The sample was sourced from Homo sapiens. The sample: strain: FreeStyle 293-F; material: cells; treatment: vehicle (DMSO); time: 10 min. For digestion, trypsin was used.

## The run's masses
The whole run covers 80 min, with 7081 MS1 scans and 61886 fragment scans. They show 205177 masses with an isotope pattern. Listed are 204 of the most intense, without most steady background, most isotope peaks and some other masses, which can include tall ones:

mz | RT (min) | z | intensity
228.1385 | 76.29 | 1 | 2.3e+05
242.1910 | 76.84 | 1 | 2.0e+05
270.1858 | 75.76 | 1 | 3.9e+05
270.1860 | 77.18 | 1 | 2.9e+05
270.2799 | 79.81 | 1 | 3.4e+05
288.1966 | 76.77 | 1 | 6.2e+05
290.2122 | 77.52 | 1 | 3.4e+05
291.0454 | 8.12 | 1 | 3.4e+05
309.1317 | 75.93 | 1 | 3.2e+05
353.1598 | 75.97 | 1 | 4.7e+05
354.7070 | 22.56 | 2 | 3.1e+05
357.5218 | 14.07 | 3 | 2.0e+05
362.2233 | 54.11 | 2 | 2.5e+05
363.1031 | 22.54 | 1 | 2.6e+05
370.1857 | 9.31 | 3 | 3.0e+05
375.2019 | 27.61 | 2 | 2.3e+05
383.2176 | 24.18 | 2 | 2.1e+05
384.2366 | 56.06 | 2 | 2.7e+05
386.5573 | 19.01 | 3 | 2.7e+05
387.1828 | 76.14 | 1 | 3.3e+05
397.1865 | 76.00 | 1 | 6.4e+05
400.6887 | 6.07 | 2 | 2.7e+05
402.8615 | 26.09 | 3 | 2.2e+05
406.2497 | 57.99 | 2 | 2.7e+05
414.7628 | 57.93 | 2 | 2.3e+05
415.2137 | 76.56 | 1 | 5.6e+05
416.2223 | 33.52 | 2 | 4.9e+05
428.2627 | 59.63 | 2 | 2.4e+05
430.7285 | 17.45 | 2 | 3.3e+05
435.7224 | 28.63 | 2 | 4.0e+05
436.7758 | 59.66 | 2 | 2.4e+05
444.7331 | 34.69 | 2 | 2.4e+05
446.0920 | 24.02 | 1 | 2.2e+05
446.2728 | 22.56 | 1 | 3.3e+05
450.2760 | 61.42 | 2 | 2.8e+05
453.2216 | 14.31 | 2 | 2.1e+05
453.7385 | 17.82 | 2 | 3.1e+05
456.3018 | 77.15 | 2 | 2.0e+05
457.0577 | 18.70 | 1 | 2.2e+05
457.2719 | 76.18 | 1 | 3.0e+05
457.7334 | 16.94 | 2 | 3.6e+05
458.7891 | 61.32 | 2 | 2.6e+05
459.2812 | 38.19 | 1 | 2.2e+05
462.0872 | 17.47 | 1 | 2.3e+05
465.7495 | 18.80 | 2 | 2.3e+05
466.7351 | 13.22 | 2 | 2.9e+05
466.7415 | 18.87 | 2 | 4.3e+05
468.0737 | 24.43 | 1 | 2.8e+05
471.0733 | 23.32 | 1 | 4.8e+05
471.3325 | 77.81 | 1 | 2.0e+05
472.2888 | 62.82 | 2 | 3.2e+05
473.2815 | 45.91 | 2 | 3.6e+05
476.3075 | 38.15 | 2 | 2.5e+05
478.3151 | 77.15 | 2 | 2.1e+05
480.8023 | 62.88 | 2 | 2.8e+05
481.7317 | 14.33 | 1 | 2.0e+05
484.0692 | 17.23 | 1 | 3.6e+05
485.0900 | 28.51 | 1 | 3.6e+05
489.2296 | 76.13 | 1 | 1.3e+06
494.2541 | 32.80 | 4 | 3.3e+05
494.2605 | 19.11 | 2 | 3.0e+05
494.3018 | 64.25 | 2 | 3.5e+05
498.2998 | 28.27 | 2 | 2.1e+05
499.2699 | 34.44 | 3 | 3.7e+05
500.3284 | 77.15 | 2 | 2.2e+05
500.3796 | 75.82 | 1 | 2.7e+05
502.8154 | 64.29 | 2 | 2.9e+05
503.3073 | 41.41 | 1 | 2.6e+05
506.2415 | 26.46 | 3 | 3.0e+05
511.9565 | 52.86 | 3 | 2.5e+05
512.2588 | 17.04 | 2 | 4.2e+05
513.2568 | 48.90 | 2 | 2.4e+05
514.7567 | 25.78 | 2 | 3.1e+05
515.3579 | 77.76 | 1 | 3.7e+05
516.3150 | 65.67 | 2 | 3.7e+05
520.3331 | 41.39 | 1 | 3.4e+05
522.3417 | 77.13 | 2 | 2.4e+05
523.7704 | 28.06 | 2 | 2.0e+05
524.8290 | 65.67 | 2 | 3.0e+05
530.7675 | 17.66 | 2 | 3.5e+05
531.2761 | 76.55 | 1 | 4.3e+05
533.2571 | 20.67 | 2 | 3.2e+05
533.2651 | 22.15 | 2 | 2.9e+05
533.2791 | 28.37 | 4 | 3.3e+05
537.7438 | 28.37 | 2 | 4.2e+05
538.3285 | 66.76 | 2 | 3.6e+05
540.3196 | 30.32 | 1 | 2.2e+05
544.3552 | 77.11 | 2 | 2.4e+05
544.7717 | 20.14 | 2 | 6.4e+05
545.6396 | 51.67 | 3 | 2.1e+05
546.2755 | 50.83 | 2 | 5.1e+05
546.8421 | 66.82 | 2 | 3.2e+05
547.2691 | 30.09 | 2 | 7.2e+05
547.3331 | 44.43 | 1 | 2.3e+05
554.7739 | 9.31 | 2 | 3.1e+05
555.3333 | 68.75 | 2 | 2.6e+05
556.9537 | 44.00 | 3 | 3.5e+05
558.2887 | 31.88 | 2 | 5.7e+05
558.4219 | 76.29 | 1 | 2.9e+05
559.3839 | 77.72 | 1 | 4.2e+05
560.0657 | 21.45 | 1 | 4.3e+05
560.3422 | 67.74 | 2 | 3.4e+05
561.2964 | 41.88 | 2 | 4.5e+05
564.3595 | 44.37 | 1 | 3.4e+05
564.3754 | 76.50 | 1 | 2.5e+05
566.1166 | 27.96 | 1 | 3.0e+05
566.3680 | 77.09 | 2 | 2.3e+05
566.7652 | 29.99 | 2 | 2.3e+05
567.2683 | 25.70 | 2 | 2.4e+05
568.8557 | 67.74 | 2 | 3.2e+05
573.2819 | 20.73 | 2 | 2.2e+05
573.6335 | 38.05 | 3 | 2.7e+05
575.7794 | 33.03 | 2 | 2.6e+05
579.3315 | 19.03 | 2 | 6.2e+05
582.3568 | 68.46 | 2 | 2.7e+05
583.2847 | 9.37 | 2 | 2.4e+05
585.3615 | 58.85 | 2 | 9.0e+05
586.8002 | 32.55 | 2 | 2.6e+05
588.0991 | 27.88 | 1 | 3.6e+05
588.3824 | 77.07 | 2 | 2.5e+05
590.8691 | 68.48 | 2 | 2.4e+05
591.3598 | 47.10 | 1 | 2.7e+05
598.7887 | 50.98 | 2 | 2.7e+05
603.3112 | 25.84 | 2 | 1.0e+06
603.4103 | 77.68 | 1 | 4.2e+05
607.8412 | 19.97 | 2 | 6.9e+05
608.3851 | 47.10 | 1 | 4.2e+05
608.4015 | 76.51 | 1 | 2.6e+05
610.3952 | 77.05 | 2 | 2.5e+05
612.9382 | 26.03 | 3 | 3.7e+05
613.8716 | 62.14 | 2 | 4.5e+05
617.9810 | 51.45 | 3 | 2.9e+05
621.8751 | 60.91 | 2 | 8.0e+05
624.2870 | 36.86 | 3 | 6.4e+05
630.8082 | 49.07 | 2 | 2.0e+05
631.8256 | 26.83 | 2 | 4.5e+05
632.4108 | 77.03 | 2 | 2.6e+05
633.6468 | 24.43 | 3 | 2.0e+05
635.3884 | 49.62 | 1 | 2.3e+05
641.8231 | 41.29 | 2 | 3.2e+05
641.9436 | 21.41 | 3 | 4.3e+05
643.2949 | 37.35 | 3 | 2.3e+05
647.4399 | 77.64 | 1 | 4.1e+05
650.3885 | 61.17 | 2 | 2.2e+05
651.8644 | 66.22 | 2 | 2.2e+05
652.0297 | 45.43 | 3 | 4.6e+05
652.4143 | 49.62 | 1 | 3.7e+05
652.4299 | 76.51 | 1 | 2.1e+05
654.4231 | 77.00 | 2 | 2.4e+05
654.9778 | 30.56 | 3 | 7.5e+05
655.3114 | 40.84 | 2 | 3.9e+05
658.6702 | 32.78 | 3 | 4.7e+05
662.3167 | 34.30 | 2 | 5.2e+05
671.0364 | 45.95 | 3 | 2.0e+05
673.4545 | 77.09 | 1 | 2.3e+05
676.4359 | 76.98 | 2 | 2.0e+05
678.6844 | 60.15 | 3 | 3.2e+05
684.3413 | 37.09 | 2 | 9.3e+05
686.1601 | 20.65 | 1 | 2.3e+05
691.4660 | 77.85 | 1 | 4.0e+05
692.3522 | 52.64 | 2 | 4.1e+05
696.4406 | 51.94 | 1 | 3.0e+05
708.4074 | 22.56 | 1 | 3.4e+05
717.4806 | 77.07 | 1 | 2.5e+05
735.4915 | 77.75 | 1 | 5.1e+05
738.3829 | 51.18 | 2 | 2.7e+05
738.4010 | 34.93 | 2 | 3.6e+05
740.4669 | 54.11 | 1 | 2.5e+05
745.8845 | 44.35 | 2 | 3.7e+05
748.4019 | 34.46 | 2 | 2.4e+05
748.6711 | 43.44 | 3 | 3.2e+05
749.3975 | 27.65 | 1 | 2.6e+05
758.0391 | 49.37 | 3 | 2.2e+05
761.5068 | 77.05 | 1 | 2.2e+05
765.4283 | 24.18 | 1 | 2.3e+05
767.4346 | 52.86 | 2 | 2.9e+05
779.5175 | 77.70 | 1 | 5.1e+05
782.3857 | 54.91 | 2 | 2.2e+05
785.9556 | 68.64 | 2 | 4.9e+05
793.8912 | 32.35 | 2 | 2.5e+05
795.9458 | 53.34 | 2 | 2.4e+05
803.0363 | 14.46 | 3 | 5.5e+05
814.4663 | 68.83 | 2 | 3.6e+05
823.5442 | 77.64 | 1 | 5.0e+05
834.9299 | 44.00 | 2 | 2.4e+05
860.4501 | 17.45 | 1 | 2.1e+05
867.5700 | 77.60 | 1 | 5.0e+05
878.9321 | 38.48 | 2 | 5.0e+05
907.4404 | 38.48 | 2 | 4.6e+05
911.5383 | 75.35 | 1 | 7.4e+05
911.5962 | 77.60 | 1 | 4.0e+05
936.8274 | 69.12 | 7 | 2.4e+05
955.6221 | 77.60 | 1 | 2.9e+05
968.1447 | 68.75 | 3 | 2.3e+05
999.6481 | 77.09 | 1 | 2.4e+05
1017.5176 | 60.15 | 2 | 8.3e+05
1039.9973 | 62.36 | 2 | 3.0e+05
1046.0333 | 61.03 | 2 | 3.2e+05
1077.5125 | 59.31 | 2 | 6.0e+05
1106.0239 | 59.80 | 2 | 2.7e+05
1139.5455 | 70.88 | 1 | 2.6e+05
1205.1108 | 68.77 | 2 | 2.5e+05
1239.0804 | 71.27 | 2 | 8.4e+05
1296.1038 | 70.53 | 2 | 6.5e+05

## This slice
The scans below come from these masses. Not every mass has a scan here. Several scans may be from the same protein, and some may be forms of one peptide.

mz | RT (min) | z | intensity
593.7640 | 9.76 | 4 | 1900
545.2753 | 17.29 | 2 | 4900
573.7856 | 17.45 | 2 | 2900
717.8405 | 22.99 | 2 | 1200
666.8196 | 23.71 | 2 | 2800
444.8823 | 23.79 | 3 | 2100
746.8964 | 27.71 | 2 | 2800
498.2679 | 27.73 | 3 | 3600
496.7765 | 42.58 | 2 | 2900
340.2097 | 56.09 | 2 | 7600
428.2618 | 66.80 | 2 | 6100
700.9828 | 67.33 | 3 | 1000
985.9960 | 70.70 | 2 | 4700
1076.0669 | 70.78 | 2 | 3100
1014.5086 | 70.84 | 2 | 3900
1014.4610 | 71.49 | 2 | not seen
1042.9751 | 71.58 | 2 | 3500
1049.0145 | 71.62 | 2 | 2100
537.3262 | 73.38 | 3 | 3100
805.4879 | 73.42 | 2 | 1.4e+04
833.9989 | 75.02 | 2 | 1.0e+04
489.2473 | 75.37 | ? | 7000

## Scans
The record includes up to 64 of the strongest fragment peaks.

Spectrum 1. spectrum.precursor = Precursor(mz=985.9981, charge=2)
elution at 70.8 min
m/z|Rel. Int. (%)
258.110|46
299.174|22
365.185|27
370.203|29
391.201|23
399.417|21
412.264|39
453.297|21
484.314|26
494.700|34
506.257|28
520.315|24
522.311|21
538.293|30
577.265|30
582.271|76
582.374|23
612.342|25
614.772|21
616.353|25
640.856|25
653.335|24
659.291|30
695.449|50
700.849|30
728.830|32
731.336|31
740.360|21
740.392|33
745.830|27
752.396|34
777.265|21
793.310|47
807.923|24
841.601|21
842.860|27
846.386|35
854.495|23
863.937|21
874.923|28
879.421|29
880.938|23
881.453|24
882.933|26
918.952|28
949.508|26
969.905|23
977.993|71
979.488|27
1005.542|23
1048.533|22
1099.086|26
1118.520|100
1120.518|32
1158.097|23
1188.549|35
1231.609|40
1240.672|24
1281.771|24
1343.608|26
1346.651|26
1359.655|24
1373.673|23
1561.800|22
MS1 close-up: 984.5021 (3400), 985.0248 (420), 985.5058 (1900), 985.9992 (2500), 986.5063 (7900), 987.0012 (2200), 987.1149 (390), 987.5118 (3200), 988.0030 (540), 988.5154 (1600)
Peptide: GQLLAEQLGFDFFEASAK
Posterior probability: 60%
From: Ras-related protein Rab-3B (RAB3B, P20337), if the peptide is right
Fragment matches:
b3	299.174
b4	412.264
b6	612.342
b7	740.392
y10	1118.520
y11	1231.609
y12	1359.655

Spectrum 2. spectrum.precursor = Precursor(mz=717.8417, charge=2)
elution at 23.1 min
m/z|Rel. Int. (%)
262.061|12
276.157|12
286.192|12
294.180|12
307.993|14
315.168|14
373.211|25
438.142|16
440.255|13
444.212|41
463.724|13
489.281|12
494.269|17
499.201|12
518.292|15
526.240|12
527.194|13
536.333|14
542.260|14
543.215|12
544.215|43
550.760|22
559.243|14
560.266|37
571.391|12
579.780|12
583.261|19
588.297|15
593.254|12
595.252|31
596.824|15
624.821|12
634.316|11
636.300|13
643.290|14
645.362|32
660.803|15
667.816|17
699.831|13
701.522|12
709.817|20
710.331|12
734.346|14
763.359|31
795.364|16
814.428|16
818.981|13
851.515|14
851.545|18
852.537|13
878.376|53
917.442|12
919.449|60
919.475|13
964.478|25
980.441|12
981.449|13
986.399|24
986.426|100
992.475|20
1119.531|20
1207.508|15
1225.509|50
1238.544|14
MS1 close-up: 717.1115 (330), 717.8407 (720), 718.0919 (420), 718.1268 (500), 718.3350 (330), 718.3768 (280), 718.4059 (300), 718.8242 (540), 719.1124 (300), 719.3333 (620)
Peptide: DSIQLDEDSERK
Posterior probability: 90%
From: Cullin-associated NEDD8-dissociated protein 2 (CAND2, O75155)
Fragment matches:
y2-NH3	286.192
b4	444.212
y9++	560.266
y5	634.316
y6	763.359
y7	878.376
b9-NH3	986.399
y9	1119.531

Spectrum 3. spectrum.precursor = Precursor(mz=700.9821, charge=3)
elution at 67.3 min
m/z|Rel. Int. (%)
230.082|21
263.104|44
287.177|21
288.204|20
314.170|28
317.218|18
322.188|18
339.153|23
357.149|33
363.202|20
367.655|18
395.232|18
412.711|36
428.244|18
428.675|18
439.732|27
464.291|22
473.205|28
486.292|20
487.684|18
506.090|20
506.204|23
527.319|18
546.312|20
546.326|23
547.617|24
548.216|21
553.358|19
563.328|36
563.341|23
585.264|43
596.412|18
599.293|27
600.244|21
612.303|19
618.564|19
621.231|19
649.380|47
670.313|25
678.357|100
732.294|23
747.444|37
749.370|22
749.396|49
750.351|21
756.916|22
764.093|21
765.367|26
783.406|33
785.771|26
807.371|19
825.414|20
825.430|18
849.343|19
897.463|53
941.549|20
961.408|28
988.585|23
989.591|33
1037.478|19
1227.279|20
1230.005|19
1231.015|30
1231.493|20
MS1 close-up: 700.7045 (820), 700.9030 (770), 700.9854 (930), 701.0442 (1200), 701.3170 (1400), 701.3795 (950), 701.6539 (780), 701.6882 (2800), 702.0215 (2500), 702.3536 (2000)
Peptide: (cam)-GQNDLM(ox)GTAEDFADQFLR
Posterior probability: 40%
From: Surfeit locus protein 4 (SURF4, O15260), if the peptide is right
Fragment matches:
y2	288.204
b3	357.149
y7-H2O++	439.732
y4-NH3	546.312
y4	563.328
b5	585.264
y5	678.357
b6	732.294
y6	749.396
b9	961.408

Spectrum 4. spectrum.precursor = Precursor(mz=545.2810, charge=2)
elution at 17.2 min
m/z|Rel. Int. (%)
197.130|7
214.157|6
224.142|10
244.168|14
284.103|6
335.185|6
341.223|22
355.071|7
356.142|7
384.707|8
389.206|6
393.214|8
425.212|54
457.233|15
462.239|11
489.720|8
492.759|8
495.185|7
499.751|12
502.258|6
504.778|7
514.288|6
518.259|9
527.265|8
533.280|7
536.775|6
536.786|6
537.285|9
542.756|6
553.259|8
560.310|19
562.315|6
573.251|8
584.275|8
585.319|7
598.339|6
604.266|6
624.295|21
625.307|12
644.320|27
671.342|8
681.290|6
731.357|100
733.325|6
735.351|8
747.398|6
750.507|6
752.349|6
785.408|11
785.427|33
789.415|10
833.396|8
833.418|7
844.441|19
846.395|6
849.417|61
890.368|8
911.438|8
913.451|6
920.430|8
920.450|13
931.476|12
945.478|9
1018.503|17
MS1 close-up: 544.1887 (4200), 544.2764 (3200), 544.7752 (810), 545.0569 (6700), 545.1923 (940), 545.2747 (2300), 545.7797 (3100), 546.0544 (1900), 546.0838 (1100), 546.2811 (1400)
Peptide: ASSLSESSPPK
Posterior probability: 90%
From: LIM domain and actin-binding protein 1 (LIMA1, Q9UHB6)
Fragment matches:
y2	244.168
y3	341.223
y9-H2O++	457.233
y6	644.320
y7	731.357
y8	844.441
b9	846.395
y9-H2O	913.451
y9	931.476
y10	1018.503

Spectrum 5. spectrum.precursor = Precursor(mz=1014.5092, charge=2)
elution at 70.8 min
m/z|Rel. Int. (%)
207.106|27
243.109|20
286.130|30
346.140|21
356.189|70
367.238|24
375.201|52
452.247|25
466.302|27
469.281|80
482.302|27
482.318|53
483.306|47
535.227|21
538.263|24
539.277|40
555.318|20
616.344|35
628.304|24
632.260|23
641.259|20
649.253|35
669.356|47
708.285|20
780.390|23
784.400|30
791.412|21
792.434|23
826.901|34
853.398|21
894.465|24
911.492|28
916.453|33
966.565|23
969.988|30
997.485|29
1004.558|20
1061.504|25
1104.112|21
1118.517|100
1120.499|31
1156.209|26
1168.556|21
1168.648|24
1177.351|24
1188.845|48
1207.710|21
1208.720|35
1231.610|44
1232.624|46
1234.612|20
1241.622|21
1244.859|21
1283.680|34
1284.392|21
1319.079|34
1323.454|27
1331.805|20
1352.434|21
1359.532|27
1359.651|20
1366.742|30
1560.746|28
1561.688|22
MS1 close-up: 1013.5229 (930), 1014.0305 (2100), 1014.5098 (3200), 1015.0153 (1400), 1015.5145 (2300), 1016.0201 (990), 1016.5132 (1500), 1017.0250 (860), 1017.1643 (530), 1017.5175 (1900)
Peptide: (cam)-GQLLAEQLGFDFFEASAK
Posterior probability: 40%
From: Ras-related protein Rab-3B (RAB3B, P20337), if the peptide is right
Fragment matches:
b2	243.109
b3	356.189
b4-NH3	452.247
b4	469.281
b6	669.356
b7-NH3	780.390
y9	1061.504
y10	1118.517
y11	1231.610
y11 isotope	1232.624
y12	1359.651

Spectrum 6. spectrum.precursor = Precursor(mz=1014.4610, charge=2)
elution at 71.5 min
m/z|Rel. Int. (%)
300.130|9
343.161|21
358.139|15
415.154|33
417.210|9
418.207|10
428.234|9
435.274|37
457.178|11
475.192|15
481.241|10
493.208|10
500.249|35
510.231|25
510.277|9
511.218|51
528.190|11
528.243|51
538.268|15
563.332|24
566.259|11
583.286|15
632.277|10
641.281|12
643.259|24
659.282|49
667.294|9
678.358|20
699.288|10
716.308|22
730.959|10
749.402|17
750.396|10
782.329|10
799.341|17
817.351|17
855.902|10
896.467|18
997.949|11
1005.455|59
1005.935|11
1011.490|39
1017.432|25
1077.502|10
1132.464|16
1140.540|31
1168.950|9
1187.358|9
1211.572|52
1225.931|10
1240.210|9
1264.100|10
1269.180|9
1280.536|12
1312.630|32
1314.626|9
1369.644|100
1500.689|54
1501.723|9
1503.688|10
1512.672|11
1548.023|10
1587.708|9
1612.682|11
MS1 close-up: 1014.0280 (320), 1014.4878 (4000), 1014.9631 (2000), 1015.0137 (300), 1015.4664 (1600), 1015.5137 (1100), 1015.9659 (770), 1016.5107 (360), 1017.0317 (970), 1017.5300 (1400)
Peptide: GQNDLMGTAEDFADQFLR
Posterior probability: 99%
From: Surfeit locus protein 4 (SURF4, O15260)
Fragment matches:
b3	300.130
int(NDL)	343.161
int(QND)	358.139
b4	415.154
y3	435.274
a5	500.249
b5-H2O	510.231
b5-NH3	511.218
b5	528.243
y4	563.332
b6-H2O	641.281
b6	659.282
y5	678.358
b7-NH3	699.288
b7	716.308
y6	749.402
b8-H2O	799.341
b8	817.351
y15-H2O++	855.902
y7	896.467
precursor-H2O++	1005.455
precursor-NH3++	1005.935
y8	1011.490
b10	1017.432
b11	1132.464
y9	1140.540
y10	1211.572
y11	1312.630
y12	1369.644
y13	1500.689

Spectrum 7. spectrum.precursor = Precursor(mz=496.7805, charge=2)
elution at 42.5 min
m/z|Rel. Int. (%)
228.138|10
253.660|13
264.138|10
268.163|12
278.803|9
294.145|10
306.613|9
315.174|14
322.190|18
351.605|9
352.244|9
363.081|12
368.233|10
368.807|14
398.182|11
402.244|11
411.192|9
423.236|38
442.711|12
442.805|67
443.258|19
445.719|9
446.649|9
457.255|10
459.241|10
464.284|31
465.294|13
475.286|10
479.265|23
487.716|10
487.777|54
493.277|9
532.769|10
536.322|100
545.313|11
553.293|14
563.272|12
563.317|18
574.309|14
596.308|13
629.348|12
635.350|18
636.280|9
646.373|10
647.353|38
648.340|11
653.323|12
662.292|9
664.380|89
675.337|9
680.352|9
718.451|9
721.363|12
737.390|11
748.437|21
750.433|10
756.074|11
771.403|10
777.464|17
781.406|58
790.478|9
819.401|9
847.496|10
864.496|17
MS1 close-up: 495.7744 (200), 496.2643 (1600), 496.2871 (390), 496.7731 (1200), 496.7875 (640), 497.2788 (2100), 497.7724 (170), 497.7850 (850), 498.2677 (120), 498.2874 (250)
Peptide: QSLQLTFR
Posterior probability: 99%
From: Zinc finger ZZ-type and EF-hand domain-containing protein 1 (ZZEF1, O43149)
Fragment matches:
y2	322.190
y3	423.236
precursor-H2O++	487.777
y4	536.322
y5-H2O	646.373
y5-NH3	647.353
y5	664.380
y6	777.464
y7	864.496

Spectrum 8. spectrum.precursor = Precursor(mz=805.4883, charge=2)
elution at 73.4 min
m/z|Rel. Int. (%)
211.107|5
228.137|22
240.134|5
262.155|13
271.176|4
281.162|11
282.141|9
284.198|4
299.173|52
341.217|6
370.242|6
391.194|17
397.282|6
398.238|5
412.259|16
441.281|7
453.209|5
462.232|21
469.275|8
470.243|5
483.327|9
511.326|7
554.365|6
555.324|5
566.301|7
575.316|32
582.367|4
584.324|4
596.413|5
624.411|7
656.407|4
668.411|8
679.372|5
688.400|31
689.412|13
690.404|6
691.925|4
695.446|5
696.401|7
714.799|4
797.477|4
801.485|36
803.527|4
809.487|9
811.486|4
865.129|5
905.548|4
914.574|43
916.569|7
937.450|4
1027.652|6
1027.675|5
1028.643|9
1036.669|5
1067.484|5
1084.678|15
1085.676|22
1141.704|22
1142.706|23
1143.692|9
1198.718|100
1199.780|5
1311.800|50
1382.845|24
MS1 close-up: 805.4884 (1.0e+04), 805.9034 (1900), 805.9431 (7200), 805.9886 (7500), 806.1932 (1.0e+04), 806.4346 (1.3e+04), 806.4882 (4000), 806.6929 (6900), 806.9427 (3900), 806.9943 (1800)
Peptide: NLALGGGLLLLLAESR
Posterior probability: 99%
From: Surfeit locus protein 4 (SURF4, O15260)
Fragment matches:
b2-NH3	211.107
b2	228.137
y2	262.155
a3	271.176
b3-H2O	281.162
b3-NH3	282.141
int(GLL)	284.198
b3	299.173
int(GGLL)	341.217
y3	391.194
int(GLLL)	397.282
b4	412.259
a5	441.281
y4	462.232
b5	469.275
b7-NH3	566.301
y5	575.316
y13++	656.407
a8	668.411
b8-NH3	679.372
y6	688.400
y14++	691.925
b8	696.401
y7	801.485
b9	809.487
b10-NH3	905.548
y8	914.574
y9	1027.652
y10	1084.678
y11	1141.704
y11 isotope	1142.706
y12	1198.718
y13	1311.800
y14	1382.845

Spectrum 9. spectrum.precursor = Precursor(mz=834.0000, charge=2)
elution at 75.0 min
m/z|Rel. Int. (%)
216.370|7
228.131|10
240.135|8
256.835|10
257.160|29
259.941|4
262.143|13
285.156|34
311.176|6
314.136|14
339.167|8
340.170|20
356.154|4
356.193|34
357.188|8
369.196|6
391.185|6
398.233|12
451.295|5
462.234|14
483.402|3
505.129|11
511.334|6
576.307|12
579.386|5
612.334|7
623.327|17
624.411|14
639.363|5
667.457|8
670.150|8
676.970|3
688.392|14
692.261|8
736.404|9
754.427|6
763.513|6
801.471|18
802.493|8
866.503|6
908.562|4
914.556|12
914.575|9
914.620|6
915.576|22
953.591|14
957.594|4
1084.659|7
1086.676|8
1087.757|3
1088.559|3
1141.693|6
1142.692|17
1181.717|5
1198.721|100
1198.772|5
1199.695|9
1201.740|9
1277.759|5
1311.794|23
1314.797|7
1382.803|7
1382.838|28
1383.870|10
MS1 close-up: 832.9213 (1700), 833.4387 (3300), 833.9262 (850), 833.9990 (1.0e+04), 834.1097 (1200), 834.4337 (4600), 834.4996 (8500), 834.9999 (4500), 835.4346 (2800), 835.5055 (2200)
Compared with scan 8, the neutral mass is about 57.02 Da heavier. The peaks in common include that scan's y6, y7, y8, y10, y11, y12, y13 and y14. Moved by the same mass: that scan's b2 to 285.156, b3 to 356.193, b9 to 866.503.
Peptide: (cam)-NLALGGGLLLLLAESR
Posterior probability: 70%
From: Surfeit locus protein 4 (SURF4, O15260), if the peptide is right
Fragment matches:
a2	257.160
b2	285.156
b3-NH3	339.167
b3	356.193
y4	462.234
b7-NH3	623.327
y6	688.392
b8-NH3	736.404
y7	801.471
b9	866.503
y8	914.575
y10	1084.659
y11	1141.693
y12	1198.721
y13	1311.794
y14	1382.838

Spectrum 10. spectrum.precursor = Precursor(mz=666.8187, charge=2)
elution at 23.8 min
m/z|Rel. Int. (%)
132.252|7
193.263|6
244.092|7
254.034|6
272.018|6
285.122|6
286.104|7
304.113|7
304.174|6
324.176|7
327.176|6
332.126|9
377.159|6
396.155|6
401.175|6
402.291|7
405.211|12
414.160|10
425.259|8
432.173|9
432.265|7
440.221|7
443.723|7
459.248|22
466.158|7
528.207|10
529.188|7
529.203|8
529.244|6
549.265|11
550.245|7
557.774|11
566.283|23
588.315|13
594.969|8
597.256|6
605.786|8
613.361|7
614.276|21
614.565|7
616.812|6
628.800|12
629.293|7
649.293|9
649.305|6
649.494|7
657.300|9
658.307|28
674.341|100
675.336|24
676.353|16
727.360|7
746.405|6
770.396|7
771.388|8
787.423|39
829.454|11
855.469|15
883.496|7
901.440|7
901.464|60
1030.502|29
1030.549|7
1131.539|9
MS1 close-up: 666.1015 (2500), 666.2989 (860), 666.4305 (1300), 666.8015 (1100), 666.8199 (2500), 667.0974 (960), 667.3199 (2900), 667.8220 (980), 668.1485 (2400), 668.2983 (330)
Peptide: SNTENLSQHFR
Posterior probability: 99%
From: LIM domain and actin-binding protein 1 (LIMA1, Q9UHB6)
Fragment matches:
int(EN)	244.092
b3-H2O	285.122
b3-NH3	286.104
b4-H2O	414.160
b4	432.173
y3	459.248
b5-H2O	528.207
b5-NH3	529.188
y9-NH3++	557.774
y9++	566.283
precursor-NH3++	658.307
y5	674.341
y6-NH3	770.396
y6	787.423
y7	901.464
y8	1030.502

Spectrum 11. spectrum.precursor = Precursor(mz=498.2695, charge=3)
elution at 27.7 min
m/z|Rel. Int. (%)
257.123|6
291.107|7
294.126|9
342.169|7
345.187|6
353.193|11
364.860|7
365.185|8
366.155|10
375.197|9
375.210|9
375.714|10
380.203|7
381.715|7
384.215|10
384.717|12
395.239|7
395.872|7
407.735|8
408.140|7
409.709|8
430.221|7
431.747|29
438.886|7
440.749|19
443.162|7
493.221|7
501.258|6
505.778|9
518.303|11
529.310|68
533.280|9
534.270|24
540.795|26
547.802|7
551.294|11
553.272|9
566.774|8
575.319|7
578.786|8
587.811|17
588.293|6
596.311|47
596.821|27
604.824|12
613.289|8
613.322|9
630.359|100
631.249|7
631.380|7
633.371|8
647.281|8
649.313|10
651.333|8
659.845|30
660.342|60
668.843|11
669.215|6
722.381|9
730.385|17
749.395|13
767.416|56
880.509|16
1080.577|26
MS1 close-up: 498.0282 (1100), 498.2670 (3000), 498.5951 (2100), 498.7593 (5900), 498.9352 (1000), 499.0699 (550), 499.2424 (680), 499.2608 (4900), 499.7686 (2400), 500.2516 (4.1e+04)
Peptide: (cam)-VQQAELHTGSLPR
Posterior probability: 85%
From: Acetyl-CoA carboxylase 1 (ACACA, Q13085)
Fragment matches:
int(QQ)	257.123
y7-H2O++	375.210
y7++	384.215
y8-H2O++	431.747
y8++	440.749
y5	529.310
y10++	540.795
y11-NH3++	596.311
y11++	604.824
b5	613.289
y6-NH3	613.322
y6	630.359
b12-NH3++	651.333
b12++	659.845
y12-NH3++	660.342
y12++	668.843
y7-H2O	749.395
y7	767.416
y8	880.509
y10	1080.577

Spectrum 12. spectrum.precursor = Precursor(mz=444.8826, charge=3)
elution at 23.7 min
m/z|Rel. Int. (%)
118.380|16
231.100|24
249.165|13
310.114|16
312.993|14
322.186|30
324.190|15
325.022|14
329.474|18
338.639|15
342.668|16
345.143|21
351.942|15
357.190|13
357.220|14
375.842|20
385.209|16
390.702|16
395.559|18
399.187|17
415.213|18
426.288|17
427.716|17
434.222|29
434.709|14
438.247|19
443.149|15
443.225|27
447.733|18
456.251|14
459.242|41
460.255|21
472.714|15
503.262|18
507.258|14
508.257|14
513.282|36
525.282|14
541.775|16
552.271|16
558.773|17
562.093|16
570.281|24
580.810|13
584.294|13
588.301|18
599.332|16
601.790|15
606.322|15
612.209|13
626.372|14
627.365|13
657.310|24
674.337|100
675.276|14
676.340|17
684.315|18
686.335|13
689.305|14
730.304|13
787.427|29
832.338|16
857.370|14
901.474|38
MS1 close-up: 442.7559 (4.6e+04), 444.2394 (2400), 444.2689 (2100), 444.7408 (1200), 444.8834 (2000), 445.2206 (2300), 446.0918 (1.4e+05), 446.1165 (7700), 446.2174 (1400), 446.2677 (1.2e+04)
Same neutral mass as scan 10, at another charge and at about the same time. Recurring here: that scan's y3, y5, y6 and y7.
Peptide: SNTENLSQHFR
Posterior probability: 98%
From: LIM domain and actin-binding protein 1 (LIMA1, Q9UHB6)
Fragment matches:
y2	322.186
int(NTE)	345.143
y6-H2O++	385.209
int(NLSQ)	443.225
y3	459.242
y4-NH3	570.281
y5-NH3	657.310
y5	674.337
y6	787.427
b8-NH3	857.370
y7	901.474

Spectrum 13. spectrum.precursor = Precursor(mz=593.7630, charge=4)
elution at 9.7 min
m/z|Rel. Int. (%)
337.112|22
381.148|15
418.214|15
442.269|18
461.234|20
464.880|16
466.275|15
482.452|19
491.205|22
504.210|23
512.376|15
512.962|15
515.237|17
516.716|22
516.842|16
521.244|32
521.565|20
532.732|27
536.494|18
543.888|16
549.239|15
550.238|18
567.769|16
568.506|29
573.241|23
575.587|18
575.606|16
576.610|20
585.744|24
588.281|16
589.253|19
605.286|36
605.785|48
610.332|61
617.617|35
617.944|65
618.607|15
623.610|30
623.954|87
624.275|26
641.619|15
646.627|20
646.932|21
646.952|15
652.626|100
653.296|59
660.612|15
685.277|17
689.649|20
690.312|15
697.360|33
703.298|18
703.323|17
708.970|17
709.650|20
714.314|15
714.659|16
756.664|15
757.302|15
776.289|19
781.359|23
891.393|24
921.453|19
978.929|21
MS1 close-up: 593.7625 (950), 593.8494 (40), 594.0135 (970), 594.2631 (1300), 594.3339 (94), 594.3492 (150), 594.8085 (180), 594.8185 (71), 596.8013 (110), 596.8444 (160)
Peptide: SGSGQSSGYSQHGSGSSHSSGYRK
Posterior probability: 90%
From: Hornerin (HRNR, Q86YZ3), a common contaminant
Fragment matches:
y8++	461.234
y3	466.275
b6	504.210
y15+++	521.244
y11-H2O++	567.769
b12-H2O++	573.241
y16+++	575.587
precursor-H2O++++	589.253
y12++	605.286
y12++ isotope	605.785
y5	610.332
y18+++	623.610
y19+++	652.626
y6	697.360
y21+++	714.314
y15++	781.359
y17++	891.393
y8	921.453

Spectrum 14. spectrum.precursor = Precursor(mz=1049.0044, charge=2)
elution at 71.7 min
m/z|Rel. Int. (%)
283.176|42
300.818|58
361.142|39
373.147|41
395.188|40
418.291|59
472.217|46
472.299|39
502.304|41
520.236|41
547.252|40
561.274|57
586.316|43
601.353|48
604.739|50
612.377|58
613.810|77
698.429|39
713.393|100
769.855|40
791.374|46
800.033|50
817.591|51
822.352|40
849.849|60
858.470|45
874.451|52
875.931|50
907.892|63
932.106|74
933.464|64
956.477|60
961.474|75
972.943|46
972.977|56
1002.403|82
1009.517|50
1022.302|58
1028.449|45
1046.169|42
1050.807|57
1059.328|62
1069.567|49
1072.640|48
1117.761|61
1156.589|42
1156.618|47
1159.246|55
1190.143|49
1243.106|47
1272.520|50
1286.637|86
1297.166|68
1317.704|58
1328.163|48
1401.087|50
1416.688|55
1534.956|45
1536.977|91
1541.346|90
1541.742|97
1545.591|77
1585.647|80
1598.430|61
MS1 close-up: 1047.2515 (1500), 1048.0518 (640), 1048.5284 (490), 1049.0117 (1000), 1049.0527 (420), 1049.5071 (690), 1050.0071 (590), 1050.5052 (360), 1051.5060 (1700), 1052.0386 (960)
Peptide: SFIGEFMESLQDPDLNVR
Posterior probability: 90%
From: Cullin-associated NEDD8-dissociated protein 2 (CAND2, O75155)
Fragment matches:
y6	713.393
y8	956.477
b9	1028.449
y9	1069.567
y10	1156.589
y12	1416.688

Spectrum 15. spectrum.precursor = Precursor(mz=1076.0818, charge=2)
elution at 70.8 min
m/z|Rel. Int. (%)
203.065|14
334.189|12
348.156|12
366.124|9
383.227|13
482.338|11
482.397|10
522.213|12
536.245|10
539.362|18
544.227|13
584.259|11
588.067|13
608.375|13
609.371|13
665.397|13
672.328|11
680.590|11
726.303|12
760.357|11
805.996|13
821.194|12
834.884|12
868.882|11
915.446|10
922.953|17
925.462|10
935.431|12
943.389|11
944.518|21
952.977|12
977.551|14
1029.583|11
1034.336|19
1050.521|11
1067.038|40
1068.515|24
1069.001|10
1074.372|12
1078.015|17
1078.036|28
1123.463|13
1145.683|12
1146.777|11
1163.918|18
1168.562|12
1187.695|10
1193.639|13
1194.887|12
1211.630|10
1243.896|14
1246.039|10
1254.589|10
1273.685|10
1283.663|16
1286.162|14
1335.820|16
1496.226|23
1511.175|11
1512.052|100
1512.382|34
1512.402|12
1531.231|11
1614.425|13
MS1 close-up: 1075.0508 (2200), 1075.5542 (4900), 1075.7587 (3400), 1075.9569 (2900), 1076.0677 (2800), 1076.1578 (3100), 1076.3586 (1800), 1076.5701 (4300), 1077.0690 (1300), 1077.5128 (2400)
Peptide: (cam)-VLVLGSGYISEPVLEYLSR
Posterior probability: 35%
From: Alpha-aminoadipic semialdehyde synthase, mitochondrial (AASS, Q9UDR5), if the peptide is right
Fragment matches:
b4	482.338
b5	539.362
b6-H2O	608.375
b7-H2O	665.397

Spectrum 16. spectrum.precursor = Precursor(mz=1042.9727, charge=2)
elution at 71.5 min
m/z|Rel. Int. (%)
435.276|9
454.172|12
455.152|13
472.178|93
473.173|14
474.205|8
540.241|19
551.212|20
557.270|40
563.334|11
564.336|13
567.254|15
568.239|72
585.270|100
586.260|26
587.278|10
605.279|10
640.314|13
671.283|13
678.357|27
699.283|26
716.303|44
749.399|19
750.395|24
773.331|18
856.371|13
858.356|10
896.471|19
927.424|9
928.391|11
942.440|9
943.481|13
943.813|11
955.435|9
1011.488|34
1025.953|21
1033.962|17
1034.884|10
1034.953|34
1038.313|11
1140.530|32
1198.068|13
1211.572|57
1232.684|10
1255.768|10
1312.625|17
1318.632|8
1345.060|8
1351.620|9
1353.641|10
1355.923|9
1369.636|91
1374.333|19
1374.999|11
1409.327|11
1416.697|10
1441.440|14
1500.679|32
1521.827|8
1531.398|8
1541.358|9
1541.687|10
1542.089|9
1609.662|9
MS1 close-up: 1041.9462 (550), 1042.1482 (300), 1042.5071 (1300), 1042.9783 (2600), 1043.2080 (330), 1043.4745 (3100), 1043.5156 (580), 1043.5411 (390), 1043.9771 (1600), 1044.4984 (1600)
Compared with scan 6, the neutral mass is about 57.02 Da heavier. The peaks in common include scan 6's y6, y7, y8, y9, y10, y11, y12 and y13. Moved by the same mass: that scan's b4 to 472.178, b5 to 585.270, b6 to 716.303, b7 to 773.331.
Peptide: (cam)-GQNDLMGTAEDFADQFLR
Posterior probability: 65%
From: Surfeit locus protein 4 (SURF4, O15260), if the peptide is right
Fragment matches:
y3	435.276
b4-H2O	454.172
b4-NH3	455.152
b4	472.178
int(NDLM)	474.205
a5	557.270
y4	563.334
b5-H2O	567.254
b5-NH3	568.239
b5	585.270
y5	678.357
b6-NH3	699.283
b6	716.303
y6	749.399
b7	773.331
b8-H2O	856.371
y7	896.471
b9-NH3	928.391
y8	1011.488
precursor-H2O++	1033.962
y9	1140.530
y10	1211.572
y11	1312.625
y12-H2O	1351.620
y12	1369.636
y13	1500.679

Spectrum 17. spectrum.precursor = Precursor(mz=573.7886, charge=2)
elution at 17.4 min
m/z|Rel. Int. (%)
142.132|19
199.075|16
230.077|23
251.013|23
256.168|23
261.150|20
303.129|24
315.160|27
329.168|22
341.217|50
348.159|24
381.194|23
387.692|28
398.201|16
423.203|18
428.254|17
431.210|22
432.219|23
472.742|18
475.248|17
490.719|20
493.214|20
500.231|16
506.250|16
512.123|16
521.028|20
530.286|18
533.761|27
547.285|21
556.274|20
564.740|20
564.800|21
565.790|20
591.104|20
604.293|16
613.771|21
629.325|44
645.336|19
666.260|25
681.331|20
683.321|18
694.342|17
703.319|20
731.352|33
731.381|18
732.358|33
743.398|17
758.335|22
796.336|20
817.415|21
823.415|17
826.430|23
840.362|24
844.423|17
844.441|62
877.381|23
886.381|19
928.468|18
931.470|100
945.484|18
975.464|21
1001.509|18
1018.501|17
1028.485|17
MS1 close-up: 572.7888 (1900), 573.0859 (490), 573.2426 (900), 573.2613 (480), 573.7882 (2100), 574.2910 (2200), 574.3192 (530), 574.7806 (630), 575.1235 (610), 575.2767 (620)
Against scan 4, this peptide measures about 57.02 Da heavier. Recurring here: scan 4's y3, y7, y8, y9 and y10.
Peptide: (cam)-ASSLSESSPPK
Posterior probability: 85%
From: LIM domain and actin-binding protein 1 (LIMA1, Q9UHB6)
Fragment matches:
b3	303.129
y3	341.217
b4-H2O	398.201
y7	731.352
y8-H2O	826.430
y8	844.441
y9	931.470
y10	1018.501

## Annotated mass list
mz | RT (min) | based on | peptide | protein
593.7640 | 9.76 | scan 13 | SGSGQSSGYSQHGSGSSHSSGYRK | HRNR, a contaminant
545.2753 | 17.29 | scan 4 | ASSLSESSPPK | LIMA1
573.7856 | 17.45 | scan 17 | (cam)-ASSLSESSPPK | LIMA1
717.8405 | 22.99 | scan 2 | DSIQLDEDSERK | CAND2
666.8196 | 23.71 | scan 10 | SNTENLSQHFR | LIMA1
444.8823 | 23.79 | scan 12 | SNTENLSQHFR | LIMA1
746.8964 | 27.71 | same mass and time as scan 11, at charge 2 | (cam)-VQQAELHTGSLPR | ACACA
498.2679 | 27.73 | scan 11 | (cam)-VQQAELHTGSLPR | ACACA
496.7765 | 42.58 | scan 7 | QSLQLTFR | ZZEF1
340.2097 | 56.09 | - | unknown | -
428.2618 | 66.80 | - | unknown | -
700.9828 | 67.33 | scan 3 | (cam)-GQNDLM(ox)GTAEDFADQFLR (only a guess) | SURF4, if the peptide is right
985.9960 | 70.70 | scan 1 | GQLLAEQLGFDFFEASAK (uncertain) | RAB3B, if the peptide is right
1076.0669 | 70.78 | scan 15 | (cam)-VLVLGSGYISEPVLEYLSR (only a guess) | AASS, if the peptide is right
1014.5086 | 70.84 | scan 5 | (cam)-GQLLAEQLGFDFFEASAK (only a guess) | RAB3B, if the peptide is right
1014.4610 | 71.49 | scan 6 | GQNDLMGTAEDFADQFLR | SURF4
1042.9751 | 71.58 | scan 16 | (cam)-GQNDLMGTAEDFADQFLR (uncertain) | SURF4, if the peptide is right
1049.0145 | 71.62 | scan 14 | SFIGEFMESLQDPDLNVR | CAND2
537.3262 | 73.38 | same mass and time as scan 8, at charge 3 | NLALGGGLLLLLAESR | SURF4
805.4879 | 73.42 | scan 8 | NLALGGGLLLLLAESR | SURF4
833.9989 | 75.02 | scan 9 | (cam)-NLALGGGLLLLLAESR (uncertain) | SURF4, if the peptide is right
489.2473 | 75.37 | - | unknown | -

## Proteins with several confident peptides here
- Scans 2 and 14: 2 peptides of Cullin-associated NEDD8-dissociated protein 2 (CAND2, O75155). These scans cover residues 37-48 and 1011-1028 of its 1236 residues.
- Scans 4, 10, 12 and 17: 2 peptides of LIM domain and actin-binding protein 1 (LIMA1, Q9UHB6). These scans cover residues 55-65 and 367-377 of its 759 residues.
- Scans 6 and 8: 2 peptides of Surfeit locus protein 4 (SURF4, O15260). These scans cover residues 2-19 and 120-135 of its 269 residues. Scans 3, 9 and 16 may belong here too.